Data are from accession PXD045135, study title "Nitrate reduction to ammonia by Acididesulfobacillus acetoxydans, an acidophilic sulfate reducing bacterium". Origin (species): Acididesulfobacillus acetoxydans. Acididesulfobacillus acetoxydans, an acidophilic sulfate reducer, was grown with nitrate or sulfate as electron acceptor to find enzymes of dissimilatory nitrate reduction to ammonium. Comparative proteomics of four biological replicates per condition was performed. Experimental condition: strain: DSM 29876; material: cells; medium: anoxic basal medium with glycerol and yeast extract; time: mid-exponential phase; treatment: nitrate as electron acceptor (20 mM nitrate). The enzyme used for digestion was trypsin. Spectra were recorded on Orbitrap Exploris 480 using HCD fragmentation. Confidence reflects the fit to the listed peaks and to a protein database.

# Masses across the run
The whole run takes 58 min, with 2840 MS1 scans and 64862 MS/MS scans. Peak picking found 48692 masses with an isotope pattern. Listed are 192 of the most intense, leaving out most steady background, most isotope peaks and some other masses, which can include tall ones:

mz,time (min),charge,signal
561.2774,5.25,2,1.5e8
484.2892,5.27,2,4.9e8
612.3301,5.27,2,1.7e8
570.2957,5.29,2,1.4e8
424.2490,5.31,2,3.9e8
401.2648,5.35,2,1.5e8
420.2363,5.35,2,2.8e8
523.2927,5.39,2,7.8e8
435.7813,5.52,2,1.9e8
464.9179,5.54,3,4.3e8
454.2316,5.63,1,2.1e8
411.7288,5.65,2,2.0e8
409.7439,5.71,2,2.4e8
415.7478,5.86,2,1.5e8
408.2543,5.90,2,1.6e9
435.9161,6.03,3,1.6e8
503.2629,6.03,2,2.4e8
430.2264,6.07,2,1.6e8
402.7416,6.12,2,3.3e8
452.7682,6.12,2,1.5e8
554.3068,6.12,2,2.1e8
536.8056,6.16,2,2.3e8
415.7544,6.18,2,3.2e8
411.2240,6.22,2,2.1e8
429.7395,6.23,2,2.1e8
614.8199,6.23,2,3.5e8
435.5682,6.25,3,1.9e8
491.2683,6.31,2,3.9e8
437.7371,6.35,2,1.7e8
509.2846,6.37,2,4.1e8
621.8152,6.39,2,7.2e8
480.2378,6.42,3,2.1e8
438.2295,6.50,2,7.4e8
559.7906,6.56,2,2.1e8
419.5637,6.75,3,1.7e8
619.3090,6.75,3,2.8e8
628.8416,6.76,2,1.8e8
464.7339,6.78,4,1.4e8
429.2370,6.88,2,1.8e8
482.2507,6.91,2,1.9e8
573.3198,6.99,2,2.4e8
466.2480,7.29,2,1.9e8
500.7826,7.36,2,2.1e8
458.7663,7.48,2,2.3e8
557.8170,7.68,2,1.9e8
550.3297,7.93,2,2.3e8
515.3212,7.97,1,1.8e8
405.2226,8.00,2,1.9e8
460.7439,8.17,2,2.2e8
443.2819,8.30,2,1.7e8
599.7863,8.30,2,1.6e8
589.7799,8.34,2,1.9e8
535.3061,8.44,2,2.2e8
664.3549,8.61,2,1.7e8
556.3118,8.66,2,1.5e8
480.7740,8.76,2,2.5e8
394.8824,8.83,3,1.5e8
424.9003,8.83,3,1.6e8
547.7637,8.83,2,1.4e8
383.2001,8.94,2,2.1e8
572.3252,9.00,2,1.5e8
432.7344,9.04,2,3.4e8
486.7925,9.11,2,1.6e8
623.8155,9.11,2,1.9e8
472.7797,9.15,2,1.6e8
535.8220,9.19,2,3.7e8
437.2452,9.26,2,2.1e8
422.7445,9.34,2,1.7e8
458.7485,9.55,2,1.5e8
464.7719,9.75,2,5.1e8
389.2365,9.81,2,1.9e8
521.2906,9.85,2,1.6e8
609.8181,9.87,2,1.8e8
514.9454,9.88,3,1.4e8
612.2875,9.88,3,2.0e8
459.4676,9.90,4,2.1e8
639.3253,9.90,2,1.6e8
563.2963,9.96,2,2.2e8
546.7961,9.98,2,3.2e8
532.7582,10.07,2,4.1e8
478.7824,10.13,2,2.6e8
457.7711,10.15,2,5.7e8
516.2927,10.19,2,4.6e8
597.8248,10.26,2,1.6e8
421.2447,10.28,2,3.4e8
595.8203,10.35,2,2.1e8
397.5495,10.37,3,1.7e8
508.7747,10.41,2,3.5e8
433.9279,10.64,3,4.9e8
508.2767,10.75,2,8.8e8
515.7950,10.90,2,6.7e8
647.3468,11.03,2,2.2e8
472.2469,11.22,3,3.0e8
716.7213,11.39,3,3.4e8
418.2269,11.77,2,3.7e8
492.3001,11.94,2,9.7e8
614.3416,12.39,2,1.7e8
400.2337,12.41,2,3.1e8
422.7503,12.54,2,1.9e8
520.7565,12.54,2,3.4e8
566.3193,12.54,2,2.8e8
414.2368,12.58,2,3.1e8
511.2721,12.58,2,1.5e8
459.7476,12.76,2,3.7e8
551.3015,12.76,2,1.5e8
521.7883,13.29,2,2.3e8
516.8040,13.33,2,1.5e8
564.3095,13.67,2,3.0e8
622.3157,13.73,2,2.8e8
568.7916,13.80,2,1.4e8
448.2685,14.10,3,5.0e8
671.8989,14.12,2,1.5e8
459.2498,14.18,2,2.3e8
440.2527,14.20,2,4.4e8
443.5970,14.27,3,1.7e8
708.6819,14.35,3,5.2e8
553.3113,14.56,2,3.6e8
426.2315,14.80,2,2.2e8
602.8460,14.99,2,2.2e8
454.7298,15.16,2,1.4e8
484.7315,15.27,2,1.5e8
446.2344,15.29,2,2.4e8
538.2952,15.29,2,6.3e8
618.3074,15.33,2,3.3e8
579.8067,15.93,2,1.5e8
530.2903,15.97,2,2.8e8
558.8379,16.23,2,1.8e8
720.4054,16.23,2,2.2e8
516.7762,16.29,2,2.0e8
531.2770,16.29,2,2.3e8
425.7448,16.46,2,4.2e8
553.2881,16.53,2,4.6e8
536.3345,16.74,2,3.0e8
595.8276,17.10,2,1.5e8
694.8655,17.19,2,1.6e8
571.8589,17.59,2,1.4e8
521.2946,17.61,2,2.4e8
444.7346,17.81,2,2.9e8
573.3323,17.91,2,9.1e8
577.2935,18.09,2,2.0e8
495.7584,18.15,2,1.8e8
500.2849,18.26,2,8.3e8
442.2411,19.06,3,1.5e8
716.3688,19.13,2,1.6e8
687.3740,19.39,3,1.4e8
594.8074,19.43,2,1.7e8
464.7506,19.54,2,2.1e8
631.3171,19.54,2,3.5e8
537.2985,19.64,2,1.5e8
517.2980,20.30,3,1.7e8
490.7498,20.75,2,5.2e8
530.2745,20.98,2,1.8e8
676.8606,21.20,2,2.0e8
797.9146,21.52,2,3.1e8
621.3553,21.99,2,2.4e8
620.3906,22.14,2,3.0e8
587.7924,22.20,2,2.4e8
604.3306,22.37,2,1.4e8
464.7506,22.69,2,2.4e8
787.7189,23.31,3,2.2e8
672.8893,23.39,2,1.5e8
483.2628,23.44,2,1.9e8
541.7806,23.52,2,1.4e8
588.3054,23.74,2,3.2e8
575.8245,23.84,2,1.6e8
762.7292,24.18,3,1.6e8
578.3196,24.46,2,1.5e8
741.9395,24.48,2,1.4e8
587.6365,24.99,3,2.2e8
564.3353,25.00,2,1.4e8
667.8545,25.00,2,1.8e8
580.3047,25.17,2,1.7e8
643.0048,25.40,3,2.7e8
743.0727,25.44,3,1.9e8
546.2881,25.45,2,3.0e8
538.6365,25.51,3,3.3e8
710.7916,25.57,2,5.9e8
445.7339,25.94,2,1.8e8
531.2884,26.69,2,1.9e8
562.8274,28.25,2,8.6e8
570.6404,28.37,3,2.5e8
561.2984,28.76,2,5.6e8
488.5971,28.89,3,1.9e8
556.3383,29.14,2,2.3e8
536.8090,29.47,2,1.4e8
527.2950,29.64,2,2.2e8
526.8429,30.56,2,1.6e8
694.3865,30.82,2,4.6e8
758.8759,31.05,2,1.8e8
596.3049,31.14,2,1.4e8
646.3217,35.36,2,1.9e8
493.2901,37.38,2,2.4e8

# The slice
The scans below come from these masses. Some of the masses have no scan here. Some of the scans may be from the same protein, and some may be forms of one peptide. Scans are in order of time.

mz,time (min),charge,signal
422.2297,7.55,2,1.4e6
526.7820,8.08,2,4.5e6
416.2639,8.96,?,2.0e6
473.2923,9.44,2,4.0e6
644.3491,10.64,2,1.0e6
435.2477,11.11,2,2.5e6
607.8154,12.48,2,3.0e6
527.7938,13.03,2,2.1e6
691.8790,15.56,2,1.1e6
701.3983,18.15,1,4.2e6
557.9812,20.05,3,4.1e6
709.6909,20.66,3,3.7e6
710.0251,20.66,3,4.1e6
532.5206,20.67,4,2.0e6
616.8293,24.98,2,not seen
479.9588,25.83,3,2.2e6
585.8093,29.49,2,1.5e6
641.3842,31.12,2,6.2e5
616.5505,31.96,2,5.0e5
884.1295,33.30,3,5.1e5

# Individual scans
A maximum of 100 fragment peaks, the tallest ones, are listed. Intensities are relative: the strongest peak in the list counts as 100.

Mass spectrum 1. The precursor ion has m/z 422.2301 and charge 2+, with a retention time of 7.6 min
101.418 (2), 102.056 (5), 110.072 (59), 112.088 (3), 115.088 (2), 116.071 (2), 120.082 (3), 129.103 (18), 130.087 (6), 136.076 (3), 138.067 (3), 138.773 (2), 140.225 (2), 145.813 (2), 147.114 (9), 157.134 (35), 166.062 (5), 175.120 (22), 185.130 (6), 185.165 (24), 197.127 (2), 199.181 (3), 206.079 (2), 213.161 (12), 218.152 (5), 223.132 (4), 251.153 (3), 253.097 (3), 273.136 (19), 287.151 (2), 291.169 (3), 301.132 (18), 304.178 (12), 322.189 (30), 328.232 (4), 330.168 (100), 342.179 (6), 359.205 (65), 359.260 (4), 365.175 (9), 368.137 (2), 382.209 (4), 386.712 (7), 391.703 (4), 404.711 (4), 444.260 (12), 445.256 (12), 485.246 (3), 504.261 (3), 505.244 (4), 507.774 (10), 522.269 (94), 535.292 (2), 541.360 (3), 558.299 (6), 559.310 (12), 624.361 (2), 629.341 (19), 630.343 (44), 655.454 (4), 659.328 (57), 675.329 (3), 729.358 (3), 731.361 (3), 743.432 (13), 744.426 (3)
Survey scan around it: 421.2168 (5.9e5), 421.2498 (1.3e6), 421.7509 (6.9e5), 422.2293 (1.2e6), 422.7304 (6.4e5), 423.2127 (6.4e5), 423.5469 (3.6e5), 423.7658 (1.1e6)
Annotation: {"175.120": "y_1", "359.205": "y_3", "522.269": "y_4", "659.328": "y_5", "330.168": "y_5^2", "386.712": "y_6^2", "185.130": "b_2", "322.189": "b_3", "342.179": "y_3-17", "504.261": "y_4-18", "505.244": "y_4-17", "304.178": "b_3-18", "157.134": "a_2", "251.153": "IH internal", "273.136": "HY-28 internal", "301.132": "HY internal", "110.072": "imm H", "112.088": "imm R-17", "136.076": "imm Y"}
Ranked matches:
1. AIHYPSR, high
Source protein: AIR synthase related protein, C-terminal domain (DEACI_1918, A0A8S0WNE0)

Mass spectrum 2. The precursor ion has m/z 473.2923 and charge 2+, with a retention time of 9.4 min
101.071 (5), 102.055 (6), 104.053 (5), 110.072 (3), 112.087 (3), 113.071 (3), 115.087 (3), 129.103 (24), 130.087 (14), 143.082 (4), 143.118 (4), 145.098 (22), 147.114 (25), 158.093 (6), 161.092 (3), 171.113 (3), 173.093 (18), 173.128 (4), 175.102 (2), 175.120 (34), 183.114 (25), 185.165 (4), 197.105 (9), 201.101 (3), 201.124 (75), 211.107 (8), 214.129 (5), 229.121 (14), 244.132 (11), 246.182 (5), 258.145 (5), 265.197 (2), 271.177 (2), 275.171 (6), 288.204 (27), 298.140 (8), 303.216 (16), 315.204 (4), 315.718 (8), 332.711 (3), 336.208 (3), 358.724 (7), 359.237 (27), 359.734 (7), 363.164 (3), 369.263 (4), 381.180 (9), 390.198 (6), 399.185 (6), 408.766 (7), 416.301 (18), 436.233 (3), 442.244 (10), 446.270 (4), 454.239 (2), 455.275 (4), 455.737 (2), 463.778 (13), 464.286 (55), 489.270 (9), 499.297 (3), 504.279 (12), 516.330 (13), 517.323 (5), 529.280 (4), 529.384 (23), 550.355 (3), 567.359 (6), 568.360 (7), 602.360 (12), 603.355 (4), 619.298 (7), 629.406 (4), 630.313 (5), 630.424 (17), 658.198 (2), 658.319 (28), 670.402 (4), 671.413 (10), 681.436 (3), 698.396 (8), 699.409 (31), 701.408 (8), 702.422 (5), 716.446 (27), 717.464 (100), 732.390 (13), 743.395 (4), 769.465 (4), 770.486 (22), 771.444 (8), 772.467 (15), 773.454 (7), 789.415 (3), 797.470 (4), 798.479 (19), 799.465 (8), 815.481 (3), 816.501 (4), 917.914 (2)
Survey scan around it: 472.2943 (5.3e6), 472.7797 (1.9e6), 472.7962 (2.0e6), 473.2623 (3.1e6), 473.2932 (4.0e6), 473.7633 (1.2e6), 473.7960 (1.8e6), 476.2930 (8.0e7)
Annotation: {"175.120": "y_1", "303.216": "y_2", "416.301": "y_3", "529.384": "y_4", "265.197": "y_4^2", "630.424": "y_5", "315.718": "y_5^2", "717.464": "y_6", "359.237": "y_6^2", "408.766": "y_7^2", "229.121": "b_2", "158.093": "y_1-17", "211.107": "b_2-18", "298.140": "b_3-18", "399.185": "b_4-18", "102.055": "a_1", "201.124": "a_2", "464.286": "prec-18^2", "112.087": "imm R-17"}
Ranked matches:
1. EVSTLIKR, high
Source protein: AIR synthase related protein, C-terminal domain (DEACI_1918, A0A8S0WNE0)

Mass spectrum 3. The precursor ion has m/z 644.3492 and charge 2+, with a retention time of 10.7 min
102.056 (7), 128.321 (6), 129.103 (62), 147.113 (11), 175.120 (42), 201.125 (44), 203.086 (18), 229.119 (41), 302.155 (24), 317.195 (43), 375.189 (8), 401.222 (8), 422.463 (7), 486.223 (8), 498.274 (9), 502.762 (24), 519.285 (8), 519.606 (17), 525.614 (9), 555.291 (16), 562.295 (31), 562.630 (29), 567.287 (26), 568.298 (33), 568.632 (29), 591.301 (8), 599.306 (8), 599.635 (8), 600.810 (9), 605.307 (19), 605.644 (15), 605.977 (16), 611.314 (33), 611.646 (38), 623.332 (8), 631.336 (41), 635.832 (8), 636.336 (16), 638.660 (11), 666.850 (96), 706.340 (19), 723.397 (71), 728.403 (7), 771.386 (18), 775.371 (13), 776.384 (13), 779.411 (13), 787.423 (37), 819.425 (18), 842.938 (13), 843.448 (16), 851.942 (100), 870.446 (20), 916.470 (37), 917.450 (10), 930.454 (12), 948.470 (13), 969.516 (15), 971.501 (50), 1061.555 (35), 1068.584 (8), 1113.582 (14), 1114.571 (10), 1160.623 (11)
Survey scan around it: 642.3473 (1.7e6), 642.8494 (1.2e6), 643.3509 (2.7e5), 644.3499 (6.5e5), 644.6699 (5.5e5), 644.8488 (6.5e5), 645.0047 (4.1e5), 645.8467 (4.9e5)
Annotation: {"175.120": "y_1", "317.195": "y_3", "203.086": "b_2", "302.155": "b_3", "401.222": "b_4", "971.501": "b_9", "1113.582": "b_11", "771.386": "y_7-17", "870.446": "y_8-17", "969.516": "y_9-17", "1068.584": "y_10-17", "635.832": "prec-17^2", "102.056": "imm E"}
Ranked matches:
1. MAVVVAREDAAR, fairly high
Source protein: AIR synthase related protein, C-terminal domain (DEACI_1918, A0A8S0WNE0)
Further peaks fit a co-eluting peptide: KVLEIGETANSK, charge 2, m/z 644.86; its peaks: y_1 147.113, y_7 706.340, y_8 819.425, y_9 948.470, y_10 1061.555, y_11 1160.623

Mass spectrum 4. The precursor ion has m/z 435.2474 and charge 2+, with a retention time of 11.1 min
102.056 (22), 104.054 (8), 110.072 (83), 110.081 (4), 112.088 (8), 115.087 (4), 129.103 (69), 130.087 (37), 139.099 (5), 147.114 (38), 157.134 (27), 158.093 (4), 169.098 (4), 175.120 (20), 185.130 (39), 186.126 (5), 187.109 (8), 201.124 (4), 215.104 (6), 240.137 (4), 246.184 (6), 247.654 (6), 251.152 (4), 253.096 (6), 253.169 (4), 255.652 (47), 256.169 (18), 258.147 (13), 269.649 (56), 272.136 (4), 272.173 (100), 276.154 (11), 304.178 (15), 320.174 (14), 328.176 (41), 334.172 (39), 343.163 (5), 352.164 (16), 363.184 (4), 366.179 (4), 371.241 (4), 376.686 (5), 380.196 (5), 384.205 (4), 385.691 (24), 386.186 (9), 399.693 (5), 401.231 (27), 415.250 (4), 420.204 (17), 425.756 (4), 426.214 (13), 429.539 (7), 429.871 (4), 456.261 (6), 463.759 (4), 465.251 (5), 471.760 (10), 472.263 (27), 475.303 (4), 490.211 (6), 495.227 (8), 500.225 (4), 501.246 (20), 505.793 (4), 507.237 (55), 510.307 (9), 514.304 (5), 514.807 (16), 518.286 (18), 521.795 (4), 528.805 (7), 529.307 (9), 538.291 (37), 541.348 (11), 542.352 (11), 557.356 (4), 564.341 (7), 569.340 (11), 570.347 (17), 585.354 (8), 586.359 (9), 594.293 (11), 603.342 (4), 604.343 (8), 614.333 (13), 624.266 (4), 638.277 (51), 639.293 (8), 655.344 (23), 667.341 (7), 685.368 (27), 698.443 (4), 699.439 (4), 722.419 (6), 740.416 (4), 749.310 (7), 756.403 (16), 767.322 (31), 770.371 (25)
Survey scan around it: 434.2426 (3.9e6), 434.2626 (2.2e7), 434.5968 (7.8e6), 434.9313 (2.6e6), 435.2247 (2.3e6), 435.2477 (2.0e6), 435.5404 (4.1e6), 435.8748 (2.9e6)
Annotation: {"175.120": "y_1", "272.173": "y_2", "501.246": "y_5", "614.333": "y_6", "685.368": "y_7", "756.403": "y_8", "185.130": "b_2", "256.169": "b_3", "158.093": "y_1-17", "426.214": "y_4-18", "157.134": "a_2", "112.088": "imm R-17"}
Ranked matches:
1. IAALGGDPR, high
Source protein: AIR synthase related protein, C-terminal domain (DEACI_1918, A0A8S0WNE0)
Further peaks fit a co-eluting peptide: RFPHEMSGGMR, charge 3, m/z 435.54; its peaks: b_2 304.178, y_3 363.184, b_3 401.231, y_4 420.204, y_5 507.237, b_4 538.291, y_6 638.277, y_7 767.322

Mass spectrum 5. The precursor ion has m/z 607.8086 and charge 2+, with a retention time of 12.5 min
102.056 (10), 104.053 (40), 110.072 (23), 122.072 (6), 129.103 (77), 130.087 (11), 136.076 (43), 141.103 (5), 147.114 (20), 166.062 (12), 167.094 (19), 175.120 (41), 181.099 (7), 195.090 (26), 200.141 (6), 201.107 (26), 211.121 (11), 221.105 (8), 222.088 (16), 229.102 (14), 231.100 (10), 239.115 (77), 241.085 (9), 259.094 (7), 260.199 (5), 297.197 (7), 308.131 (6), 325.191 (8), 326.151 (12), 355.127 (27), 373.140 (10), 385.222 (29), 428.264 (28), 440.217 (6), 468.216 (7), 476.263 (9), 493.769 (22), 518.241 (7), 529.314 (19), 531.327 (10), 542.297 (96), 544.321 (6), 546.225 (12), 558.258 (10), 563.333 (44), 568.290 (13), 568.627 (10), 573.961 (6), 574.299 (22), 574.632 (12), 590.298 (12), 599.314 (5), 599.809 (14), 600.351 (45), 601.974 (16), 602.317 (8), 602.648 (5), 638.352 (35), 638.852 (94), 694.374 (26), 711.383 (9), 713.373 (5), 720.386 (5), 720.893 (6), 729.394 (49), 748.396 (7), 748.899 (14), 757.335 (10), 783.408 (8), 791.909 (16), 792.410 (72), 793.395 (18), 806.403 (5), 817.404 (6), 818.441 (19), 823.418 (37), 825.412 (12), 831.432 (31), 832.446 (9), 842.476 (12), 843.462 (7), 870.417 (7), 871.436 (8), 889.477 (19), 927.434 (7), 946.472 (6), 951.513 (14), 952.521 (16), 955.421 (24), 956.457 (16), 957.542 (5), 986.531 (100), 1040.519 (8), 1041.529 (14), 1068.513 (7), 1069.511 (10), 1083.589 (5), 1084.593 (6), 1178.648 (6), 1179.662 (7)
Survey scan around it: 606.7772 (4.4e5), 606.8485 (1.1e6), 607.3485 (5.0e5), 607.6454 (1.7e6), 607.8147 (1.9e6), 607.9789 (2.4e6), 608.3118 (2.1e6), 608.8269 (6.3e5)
Annotation: {"175.120": "y_1", "428.264": "y_4", "529.314": "y_5", "600.351": "y_6", "729.394": "y_7", "842.476": "y_8", "259.094": "b_2", "373.140": "b_3", "711.383": "y_7-18", "241.085": "b_2-18", "355.127": "b_3-18", "468.216": "b_4-18", "102.056": "a_1", "231.100": "a_2"}
Ranked matches:
1. EENLEATPVGR, high
Source protein: AIR synthase related protein, C-terminal domain (DEACI_1918, A0A8S0WNE0)
Further peaks fit a co-eluting peptide: THSGYPGGLKEMPYKR, charge 3, m/z 607.64; its peaks: b_2 239.115, b_3 326.151, y_4 563.333, y_5 694.374, b_8 757.335, y_6 823.418, b_9 870.417, y_7 951.513, y_10 1178.648

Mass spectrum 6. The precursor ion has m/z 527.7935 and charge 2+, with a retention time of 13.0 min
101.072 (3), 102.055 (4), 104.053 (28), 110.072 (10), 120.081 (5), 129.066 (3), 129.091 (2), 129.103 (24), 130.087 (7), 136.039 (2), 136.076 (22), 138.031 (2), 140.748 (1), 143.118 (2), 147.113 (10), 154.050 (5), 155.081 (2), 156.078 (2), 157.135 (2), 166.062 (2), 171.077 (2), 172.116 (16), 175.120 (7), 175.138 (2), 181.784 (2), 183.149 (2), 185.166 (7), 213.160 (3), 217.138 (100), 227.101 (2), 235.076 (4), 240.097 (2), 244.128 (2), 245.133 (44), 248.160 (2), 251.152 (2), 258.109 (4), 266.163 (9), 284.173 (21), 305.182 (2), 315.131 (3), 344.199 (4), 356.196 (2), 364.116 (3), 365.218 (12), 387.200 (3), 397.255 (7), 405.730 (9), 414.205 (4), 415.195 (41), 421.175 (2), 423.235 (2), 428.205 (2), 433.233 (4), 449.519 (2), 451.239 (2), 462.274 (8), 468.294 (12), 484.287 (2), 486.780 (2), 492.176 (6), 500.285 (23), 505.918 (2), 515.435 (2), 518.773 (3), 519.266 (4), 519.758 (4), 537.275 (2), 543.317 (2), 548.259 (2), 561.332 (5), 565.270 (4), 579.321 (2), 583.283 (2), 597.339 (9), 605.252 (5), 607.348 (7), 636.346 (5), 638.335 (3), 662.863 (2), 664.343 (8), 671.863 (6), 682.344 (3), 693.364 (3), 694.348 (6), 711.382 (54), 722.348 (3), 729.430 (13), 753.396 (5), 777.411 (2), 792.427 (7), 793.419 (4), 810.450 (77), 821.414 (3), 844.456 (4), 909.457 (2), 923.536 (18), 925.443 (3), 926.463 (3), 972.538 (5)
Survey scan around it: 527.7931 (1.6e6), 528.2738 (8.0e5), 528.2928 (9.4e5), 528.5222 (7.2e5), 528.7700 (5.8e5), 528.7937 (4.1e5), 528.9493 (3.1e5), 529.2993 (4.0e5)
Annotation: {"147.113": "y_1", "284.173": "y_2", "397.255": "y_3", "468.294": "y_4", "597.339": "y_5", "711.382": "y_6", "356.196": "y_6^2", "810.450": "y_7", "405.730": "y_7^2", "923.536": "y_8", "462.274": "y_8^2", "245.133": "b_2", "344.199": "b_3", "129.103": "y_1-18", "130.087": "y_1-17", "266.163": "y_2-18", "579.321": "y_5-18", "693.364": "y_6-18", "694.348": "y_6-17", "793.419": "y_7-17", "753.396": "b_7-18", "217.138": "a_2", "185.166": "LV-28 internal", "213.160": "LV internal", "251.152": "LH internal", "315.131": "NEA internal", "102.055": "imm E", "104.053": "imm M", "110.072": "imm H"}
Ranked matches:
1. MLVNEALHK, high
Source protein: Glycerol-1-phosphate dehydrogenase [NAD(P)+] (DEACI_1455, A0A8S0WF95)
Further peaks fit a co-eluting peptide: SM[Oxidation]EQIYEGAIKDPAKQGTK, charge 4, m/z 528.27; its peaks: b_2 235.076, y_2 248.160, y_3 305.182, b_4 492.176, y_7 729.430, y_8 844.456

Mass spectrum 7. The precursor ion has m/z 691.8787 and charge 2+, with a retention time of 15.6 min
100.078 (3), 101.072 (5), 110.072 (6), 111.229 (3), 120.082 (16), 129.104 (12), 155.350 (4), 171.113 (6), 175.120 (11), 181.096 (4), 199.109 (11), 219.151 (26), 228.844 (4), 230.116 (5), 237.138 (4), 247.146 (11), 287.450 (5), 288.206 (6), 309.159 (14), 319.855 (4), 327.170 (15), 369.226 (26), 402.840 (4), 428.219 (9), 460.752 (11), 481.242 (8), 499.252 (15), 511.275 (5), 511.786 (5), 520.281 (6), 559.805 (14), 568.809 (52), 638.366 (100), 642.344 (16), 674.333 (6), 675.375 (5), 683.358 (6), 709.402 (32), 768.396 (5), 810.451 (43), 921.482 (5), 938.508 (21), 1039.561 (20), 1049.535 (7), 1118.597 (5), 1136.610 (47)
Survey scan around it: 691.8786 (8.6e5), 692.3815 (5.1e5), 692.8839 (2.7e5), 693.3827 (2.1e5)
Annotation: {"175.120": "y_1", "369.226": "y_3", "638.366": "y_6", "709.402": "y_7", "810.451": "y_8", "938.508": "y_9", "1039.561": "y_10", "520.281": "y_10^2", "1136.610": "y_11", "568.809": "y_11^2", "642.344": "y_12^2", "247.146": "b_2", "921.482": "y_9-17", "460.752": "y_9-18^2", "511.275": "y_10-18^2", "1118.597": "y_11-18", "559.805": "y_11-18^2", "219.151": "a_2", "171.113": "PT-28 internal", "181.096": "PT-18 internal", "199.109": "PT internal", "230.116": "TQ internal", "309.159": "PTQ-18 internal", "327.170": "PTQ internal", "428.219": "PTQT internal", "499.252": "PTQTA internal", "101.072": "imm Q", "120.082": "imm F"}
Ranked matches:
1. VFPTQTAPTAPPR, high
Source protein: AIR synthase related protein, C-terminal domain (DEACI_1918, A0A8S0WNE0)

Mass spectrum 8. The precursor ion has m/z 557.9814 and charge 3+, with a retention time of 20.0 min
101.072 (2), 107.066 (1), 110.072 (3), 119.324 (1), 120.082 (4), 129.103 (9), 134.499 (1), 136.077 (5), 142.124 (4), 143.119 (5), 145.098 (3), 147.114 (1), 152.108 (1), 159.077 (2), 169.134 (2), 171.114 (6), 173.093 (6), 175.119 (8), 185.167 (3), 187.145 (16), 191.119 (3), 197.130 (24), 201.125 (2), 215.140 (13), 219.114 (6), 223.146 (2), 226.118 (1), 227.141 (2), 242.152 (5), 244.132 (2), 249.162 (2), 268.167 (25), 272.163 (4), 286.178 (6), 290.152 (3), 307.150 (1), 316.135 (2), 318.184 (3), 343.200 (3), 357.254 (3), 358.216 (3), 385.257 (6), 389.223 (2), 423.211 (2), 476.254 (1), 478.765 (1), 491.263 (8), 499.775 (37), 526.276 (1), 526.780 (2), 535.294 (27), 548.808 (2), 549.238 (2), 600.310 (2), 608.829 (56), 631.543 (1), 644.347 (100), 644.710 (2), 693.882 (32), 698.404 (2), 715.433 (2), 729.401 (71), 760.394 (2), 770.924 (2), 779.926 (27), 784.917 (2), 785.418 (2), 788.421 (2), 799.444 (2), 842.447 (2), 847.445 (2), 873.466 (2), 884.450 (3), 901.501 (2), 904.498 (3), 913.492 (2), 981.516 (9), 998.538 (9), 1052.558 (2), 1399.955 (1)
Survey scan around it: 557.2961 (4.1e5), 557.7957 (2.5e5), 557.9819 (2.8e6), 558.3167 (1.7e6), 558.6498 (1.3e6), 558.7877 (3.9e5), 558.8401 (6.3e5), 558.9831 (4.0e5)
Annotation: {"175.119": "y_1", "385.257": "y_3", "358.216": "y_6^2", "998.538": "y_9", "499.775": "y_9^2", "535.294": "y_10^2", "608.829": "y_11^2", "693.882": "y_13^2", "729.401": "y_14^2", "779.926": "y_15^2", "215.140": "b_2", "286.178": "b_3", "644.347": "b_13^2", "698.404": "y_6-17", "981.516": "y_9-17", "491.263": "y_9-17^2", "1052.558": "y_10-17", "526.780": "y_10-17^2", "600.310": "y_11-17^2", "770.924": "y_15-18^2", "197.130": "b_2-18", "268.167": "b_3-18", "187.145": "a_2", "143.119": "AV-28 internal", "145.098": "TA-28 internal", "171.114": "AV internal", "173.093": "TA internal", "191.119": "AF-28 internal", "219.114": "AF internal", "226.118": "APG internal", "242.152": "AVA internal", "272.163": "TAV internal", "290.152": "AFA internal", "318.184": "VAF internal", "343.200": "TAVA internal", "389.223": "AVAF internal", "120.082": "imm F"}
Ranked matches:
1. ITAVAFAPGESSRPLR, high
Source protein: AIR synthase related protein, C-terminal domain (DEACI_1918, A0A8S0WNE0)

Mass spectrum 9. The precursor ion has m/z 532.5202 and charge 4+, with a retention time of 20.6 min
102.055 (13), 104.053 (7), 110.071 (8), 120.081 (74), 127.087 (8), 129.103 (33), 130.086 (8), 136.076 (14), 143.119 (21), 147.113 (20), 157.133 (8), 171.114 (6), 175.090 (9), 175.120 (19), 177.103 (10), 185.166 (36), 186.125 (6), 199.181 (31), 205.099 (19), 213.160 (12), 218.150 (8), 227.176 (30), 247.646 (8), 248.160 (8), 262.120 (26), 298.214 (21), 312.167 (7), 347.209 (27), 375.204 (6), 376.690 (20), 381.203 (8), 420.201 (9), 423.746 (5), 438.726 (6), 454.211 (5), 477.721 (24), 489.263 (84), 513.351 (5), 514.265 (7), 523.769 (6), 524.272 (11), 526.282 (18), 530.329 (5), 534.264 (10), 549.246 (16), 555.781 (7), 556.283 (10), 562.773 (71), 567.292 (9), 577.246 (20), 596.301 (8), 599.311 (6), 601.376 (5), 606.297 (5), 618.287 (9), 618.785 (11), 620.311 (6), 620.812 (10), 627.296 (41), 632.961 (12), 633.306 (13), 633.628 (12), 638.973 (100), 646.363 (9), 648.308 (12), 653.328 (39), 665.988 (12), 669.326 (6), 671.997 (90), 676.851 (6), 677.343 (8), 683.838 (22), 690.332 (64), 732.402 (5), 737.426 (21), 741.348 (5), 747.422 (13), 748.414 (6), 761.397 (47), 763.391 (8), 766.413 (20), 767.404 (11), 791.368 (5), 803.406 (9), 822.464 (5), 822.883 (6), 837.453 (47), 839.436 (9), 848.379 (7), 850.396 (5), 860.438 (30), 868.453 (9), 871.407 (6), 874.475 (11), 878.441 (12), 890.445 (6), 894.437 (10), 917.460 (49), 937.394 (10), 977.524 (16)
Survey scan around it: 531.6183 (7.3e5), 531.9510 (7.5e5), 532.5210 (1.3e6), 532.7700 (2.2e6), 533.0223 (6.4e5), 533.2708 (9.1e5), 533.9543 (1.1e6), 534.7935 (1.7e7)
Annotation: {"175.120": "y_1", "247.646": "y_3^2", "312.167": "y_4^2", "376.690": "y_5^2", "477.721": "y_7^2", "534.264": "y_8^2", "562.773": "y_9^2", "627.296": "y_10^2", "683.838": "y_11^2", "741.348": "y_12^2", "822.883": "y_13^2", "638.973": "y_15^3", "671.997": "y_16^3", "213.160": "b_2", "646.363": "b_5", "761.397": "b_6", "381.203": "b_6^2", "874.475": "b_7", "606.297": "y_4-17", "618.287": "y_10-18^2", "618.785": "y_10-17^2", "185.166": "a_2", "549.246": "NRYD internal", "102.055": "imm E", "136.076": "imm Y"}
Ranked matches:
1. IVNRYDIEGISDEEYRR, high
Source protein: AIR synthase related protein, C-terminal domain (DEACI_1918, A0A8S0WNE0)
Further peaks fit a co-eluting peptide: LLAIGGGTYAK, charge 2, m/z 532.31; its peaks: y_1 147.113, y_2 218.150, b_2 227.176, b_3 298.214, y_7 653.328, y_8 766.413, y_9 837.453

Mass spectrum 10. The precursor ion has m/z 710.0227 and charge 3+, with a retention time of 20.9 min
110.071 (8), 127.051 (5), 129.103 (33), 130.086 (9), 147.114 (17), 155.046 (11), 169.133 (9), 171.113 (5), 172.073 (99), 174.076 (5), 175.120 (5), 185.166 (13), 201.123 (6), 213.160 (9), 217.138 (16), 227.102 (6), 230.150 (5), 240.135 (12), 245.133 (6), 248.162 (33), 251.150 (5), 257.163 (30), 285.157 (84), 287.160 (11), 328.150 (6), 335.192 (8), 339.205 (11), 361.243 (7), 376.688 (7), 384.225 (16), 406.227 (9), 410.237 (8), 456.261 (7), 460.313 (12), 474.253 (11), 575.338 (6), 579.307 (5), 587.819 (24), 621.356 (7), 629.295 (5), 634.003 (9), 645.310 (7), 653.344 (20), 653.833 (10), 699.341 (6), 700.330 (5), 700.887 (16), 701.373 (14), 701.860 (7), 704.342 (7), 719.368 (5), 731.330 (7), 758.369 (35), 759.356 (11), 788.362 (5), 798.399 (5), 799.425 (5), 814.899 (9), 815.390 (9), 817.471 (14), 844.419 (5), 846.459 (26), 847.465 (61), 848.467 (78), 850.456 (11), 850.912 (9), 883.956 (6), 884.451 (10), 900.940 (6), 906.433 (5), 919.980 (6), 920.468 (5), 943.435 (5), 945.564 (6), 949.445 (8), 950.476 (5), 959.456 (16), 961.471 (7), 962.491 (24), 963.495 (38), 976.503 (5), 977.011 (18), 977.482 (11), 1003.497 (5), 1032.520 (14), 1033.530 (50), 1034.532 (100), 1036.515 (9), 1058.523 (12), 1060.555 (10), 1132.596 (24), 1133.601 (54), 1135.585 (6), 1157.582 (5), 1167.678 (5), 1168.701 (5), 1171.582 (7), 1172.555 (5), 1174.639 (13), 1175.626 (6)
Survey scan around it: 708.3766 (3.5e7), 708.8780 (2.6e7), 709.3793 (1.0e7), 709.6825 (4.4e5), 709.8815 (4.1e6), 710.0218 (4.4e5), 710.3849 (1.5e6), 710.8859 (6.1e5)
Annotation: none made
Ranked matches: no confident match

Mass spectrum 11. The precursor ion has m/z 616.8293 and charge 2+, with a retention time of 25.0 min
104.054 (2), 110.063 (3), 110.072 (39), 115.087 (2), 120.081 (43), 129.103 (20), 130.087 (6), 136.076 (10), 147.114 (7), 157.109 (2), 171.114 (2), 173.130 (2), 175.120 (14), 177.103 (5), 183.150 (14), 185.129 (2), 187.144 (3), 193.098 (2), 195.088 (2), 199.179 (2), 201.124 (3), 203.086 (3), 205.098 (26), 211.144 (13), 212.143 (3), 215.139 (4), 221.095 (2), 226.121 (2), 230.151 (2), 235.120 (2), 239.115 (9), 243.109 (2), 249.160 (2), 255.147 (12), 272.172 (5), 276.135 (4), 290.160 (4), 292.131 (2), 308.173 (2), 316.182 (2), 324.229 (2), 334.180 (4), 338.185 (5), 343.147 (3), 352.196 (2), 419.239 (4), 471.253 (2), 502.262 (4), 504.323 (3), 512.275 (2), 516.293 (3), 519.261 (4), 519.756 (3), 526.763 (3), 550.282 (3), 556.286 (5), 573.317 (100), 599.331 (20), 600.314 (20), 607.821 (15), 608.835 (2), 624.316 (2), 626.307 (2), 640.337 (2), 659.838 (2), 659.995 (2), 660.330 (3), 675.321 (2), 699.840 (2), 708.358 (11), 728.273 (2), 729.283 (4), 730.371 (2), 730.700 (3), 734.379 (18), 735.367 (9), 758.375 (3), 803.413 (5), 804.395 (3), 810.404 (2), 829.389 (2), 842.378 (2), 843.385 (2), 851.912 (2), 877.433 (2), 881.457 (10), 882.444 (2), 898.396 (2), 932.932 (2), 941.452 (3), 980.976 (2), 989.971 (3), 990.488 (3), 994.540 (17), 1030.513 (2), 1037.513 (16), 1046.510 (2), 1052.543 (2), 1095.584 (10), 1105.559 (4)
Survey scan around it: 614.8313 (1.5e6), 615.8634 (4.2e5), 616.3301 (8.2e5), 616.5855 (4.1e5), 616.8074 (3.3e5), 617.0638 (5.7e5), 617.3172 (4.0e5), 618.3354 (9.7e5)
Annotation: {"175.120": "y_1", "338.185": "y_2", "734.379": "y_6", "881.457": "y_7", "994.540": "y_8", "1095.584": "y_9", "239.115": "b_2", "352.196": "b_3", "157.109": "y_1-18", "607.821": "prec-18^2", "110.072": "imm H", "120.081": "imm F", "136.076": "imm Y"}
Ranked matches:
1. HTLFPLGEYR, high
Source protein: tRNA-specific 2-thiouridylase MnmA (mnmA, A0A8S0XBR9)
Further peaks fit a co-eluting peptide: FGAPLLYDAHNQVPHYQYTTK, charge 4, m/z 616.56; its peaks: y_1 147.114, b_2 205.098, b_3 276.135, y_4 512.275, y_5 640.337, y_8 1037.513

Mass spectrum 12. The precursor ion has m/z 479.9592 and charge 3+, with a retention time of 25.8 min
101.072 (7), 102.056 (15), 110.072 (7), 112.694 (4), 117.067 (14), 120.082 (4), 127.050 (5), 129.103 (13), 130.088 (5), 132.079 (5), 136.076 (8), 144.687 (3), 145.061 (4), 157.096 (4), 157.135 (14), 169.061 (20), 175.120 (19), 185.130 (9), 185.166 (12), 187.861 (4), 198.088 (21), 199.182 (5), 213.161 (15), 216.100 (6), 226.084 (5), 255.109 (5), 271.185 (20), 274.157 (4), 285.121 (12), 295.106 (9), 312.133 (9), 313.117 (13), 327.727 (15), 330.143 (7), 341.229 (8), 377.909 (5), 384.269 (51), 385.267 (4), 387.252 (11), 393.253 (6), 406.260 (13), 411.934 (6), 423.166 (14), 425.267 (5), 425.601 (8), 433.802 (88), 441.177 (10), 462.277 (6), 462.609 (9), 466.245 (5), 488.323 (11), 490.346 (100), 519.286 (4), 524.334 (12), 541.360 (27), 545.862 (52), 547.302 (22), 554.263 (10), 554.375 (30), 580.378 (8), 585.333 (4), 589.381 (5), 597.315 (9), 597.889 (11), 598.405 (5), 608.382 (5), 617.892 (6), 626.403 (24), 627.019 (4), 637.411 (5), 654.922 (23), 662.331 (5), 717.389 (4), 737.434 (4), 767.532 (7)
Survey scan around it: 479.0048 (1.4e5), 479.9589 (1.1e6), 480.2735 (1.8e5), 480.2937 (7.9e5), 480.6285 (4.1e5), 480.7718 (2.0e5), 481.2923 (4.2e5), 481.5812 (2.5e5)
Annotation: {"175.120": "y_1", "541.360": "y_4", "271.185": "y_4^2", "327.727": "y_5^2", "767.532": "y_6", "384.269": "y_6^2", "433.802": "y_7^2", "490.346": "y_8^2", "554.375": "y_9^2", "597.889": "y_10^2", "626.403": "y_11^2", "524.334": "y_4-17", "637.411": "y_5-17", "545.862": "y_9-17^2", "589.381": "y_10-17^2", "617.892": "y_11-17^2", "169.061": "b_2-18", "226.084": "b_3-18", "313.117": "b_4-18", "441.177": "b_5-18", "554.263": "b_6-18", "102.056": "a_1", "216.100": "a_3", "117.067": "GS-28 internal", "127.050": "GS-18 internal", "145.061": "GS internal", "185.166": "LV-28 internal", "213.161": "LV internal", "330.143": "GGSQ internal", "101.072": "imm Q"}
Ranked matches:
1. EGGSQLVLLPLRR, high
Source protein: AIR synthase related protein, C-terminal domain (DEACI_1918, A0A8S0WNE0)

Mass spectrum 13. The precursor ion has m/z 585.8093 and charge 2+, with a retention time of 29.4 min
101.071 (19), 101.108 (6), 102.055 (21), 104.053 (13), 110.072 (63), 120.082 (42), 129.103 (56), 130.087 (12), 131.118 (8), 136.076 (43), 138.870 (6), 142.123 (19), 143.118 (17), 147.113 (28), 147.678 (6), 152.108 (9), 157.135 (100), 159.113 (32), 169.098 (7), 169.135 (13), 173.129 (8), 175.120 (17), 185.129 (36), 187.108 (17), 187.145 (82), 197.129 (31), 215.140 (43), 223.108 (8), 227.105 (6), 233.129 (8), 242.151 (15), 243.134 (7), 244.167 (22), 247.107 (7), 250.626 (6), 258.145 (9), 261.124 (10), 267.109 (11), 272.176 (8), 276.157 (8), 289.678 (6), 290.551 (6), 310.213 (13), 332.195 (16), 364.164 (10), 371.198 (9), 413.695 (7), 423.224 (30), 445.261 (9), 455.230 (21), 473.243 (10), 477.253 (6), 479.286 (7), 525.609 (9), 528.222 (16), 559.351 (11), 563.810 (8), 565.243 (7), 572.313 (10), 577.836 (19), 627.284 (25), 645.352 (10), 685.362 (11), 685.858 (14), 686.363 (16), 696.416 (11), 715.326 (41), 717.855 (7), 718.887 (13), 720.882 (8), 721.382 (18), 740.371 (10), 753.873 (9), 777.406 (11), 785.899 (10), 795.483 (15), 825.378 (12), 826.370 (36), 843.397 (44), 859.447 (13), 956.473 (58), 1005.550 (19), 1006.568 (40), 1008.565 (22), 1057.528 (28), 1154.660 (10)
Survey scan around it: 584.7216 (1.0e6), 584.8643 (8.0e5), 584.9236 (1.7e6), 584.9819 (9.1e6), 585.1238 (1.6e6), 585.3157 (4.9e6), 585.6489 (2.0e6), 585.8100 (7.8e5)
Annotation: {"147.113": "y_1", "276.157": "y_2", "423.224": "y_3", "715.326": "y_5", "843.397": "y_6", "956.473": "y_7", "1057.528": "y_8", "215.140": "b_2", "129.103": "y_1-18", "130.087": "y_1-17", "258.145": "y_2-18", "825.378": "y_6-18", "826.370": "y_6-17", "197.129": "b_2-18", "310.213": "b_3-18", "187.145": "a_2", "101.071": "imm Q", "101.108": "imm K", "102.055": "imm E", "120.082": "imm F", "136.076": "imm Y"}
Ranked matches:
1. LTLQEYFEK, high
Source protein: AIR synthase related protein, C-terminal domain (DEACI_1918, A0A8S0WNE0)

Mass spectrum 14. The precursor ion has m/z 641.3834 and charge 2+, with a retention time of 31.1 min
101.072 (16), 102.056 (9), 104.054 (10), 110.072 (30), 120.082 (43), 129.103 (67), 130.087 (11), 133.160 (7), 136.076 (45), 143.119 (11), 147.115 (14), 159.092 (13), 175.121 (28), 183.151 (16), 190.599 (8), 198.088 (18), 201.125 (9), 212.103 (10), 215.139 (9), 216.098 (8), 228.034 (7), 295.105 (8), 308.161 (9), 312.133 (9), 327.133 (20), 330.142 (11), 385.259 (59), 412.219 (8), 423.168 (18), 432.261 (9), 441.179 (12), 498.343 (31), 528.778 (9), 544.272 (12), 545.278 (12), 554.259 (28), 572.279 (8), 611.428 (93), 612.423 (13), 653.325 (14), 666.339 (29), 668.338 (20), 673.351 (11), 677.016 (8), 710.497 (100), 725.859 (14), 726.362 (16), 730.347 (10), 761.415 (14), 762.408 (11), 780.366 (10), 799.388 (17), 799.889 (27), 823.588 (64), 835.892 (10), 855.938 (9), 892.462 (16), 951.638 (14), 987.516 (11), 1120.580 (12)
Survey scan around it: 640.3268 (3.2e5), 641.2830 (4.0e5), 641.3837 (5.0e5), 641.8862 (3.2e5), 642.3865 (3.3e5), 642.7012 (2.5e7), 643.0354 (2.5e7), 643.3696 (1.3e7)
Relative to scan 12, the neutral mass is about 156.10 Da lighter. The peaks in common include that scan's y_1. Shifted by that mass: scan 12's y_4 to 385.259 (y_3 here), y_6 to 611.428 (y_5 here).
Annotation: {"175.121": "y_1", "385.259": "y_3", "498.343": "y_4", "611.428": "y_5", "710.497": "y_6", "823.588": "y_7", "951.638": "y_8", "572.279": "b_6", "441.179": "b_5-18", "554.259": "b_6-18", "653.325": "b_7-18", "102.056": "a_1", "216.098": "a_3", "544.272": "a_6", "330.142": "GGSQ internal", "101.072": "imm Q"}
Ranked matches:
1. EGGSQLVLLPLR, high
Source protein: AIR synthase related protein, C-terminal domain (DEACI_1918, A0A8S0WNE0)

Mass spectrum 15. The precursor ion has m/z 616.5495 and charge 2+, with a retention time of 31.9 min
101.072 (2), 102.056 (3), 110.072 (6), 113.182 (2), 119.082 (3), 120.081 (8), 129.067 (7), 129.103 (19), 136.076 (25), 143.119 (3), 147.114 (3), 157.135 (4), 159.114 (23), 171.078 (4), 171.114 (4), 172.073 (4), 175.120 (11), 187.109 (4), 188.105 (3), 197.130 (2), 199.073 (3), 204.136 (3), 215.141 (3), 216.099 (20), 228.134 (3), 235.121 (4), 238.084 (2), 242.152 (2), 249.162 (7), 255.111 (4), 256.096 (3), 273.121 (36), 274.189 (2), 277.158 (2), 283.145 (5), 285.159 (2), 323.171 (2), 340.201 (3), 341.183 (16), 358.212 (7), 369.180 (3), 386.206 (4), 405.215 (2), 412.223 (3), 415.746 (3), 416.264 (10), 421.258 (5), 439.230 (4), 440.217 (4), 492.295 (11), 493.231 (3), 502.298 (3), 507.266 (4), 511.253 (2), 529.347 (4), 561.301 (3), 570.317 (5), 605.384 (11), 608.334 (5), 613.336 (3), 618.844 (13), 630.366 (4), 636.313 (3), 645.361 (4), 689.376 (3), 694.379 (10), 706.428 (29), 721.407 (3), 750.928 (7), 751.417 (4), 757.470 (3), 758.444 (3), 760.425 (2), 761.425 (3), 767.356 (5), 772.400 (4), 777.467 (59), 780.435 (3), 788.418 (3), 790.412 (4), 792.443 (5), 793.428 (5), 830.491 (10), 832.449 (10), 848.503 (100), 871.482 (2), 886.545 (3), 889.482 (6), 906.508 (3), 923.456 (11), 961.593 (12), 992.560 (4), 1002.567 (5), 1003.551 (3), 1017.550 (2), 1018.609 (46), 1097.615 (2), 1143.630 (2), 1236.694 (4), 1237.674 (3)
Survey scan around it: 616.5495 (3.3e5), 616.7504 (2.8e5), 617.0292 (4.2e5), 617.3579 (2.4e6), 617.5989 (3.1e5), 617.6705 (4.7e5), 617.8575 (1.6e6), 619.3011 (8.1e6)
Annotation: none made
Ranked matches: none found
Several fragments fit a peptide of similar m/z: TNGLAATLAFVR, charge 2, m/z 617.35; its peaks: y_1 175.120, b_2 216.099, b_3 273.121, y_2 274.189, b_4 386.206, y_3 421.258, y_4 492.295, y_6 706.428, y_7 777.467, y_8 848.503, y_10 1018.609

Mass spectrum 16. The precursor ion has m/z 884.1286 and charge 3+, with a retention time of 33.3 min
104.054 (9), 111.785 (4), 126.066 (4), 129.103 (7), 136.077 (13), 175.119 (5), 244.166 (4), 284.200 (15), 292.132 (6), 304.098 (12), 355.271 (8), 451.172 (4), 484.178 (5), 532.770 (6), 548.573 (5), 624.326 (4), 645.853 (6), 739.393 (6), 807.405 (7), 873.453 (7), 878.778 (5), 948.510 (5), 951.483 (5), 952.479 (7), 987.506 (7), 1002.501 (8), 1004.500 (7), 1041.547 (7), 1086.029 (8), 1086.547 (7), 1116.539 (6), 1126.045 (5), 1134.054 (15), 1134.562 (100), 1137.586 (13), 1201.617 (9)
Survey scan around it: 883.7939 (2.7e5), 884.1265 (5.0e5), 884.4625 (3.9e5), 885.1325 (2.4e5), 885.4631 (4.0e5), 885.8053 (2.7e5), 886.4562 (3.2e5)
Annotation: {"175.119": "y_1", "952.479": "y_8", "1004.500": "y_17^2", "1086.029": "y_18^2", "1134.562": "y_19^2", "284.200": "b_3", "1126.045": "y_19-17^2", "136.077": "imm Y"}
Ranked matches:
1. LGLVPYGEIRDLQEDSPTLTYN[Deamidated]R, medium
Source protein: AIR synthase related protein, C-terminal domain (DEACI_1918, A0A8S0WNE0), if the peptide is right

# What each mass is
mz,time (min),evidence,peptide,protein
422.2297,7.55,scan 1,AIHYPSR,"AIR synthase related protein, C-terminal domain (A0A8S0WNE0)"
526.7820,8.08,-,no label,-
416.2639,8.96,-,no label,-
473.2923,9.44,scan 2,EVSTLIKR,"AIR synthase related protein, C-terminal domain (A0A8S0WNE0)"
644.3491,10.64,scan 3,MAVVVAREDAAR,"AIR synthase related protein, C-terminal domain (A0A8S0WNE0)"
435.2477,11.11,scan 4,IAALGGDPR,"AIR synthase related protein, C-terminal domain (A0A8S0WNE0)"
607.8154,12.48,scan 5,EENLEATPVGR,"AIR synthase related protein, C-terminal domain (A0A8S0WNE0)"
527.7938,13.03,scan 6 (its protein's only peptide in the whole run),MLVNEALHK,Glycerol-1-phosphate dehydrogenase [NAD(P)+] (A0A8S0WF95) (rests on one peptide)
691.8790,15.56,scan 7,VFPTQTAPTAPPR,"AIR synthase related protein, C-terminal domain (A0A8S0WNE0)"
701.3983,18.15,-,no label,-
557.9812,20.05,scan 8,ITAVAFAPGESSRPLR,"AIR synthase related protein, C-terminal domain (A0A8S0WNE0)"
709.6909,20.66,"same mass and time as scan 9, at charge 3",IVNRYDIEGISDEEYRR,"AIR synthase related protein, C-terminal domain (A0A8S0WNE0)"
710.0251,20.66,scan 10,no label,-
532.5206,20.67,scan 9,IVNRYDIEGISDEEYRR,"AIR synthase related protein, C-terminal domain (A0A8S0WNE0)"
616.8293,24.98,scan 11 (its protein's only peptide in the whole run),HTLFPLGEYR,mnmA (rests on one peptide)
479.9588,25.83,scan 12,EGGSQLVLLPLRR,"AIR synthase related protein, C-terminal domain (A0A8S0WNE0)"
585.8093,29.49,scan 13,LTLQEYFEK,"AIR synthase related protein, C-terminal domain (A0A8S0WNE0)"
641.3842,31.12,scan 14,EGGSQLVLLPLR,"AIR synthase related protein, C-terminal domain (A0A8S0WNE0)"
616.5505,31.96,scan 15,no label,-
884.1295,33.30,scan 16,LGLVPYGEIRDLQEDSPTLTYN[Deamidated]R (uncertain),"AIR synthase related protein, C-terminal domain (A0A8S0WNE0), if the peptide is right"

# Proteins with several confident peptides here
- Scans 1, 2, 3, 4, 5, 7, 8, 9, 12, 13 and 14: 11 peptides of AIR synthase related protein, C-terminal domain (DEACI_1918, A0A8S0WNE0). These scans cover residues 92-108, 288-303, 553-560, 608-619, 626-636, 800-808, 812-820, 889-901 and 1027-1046 of its 1321 residues. Scan 16 may belong here too.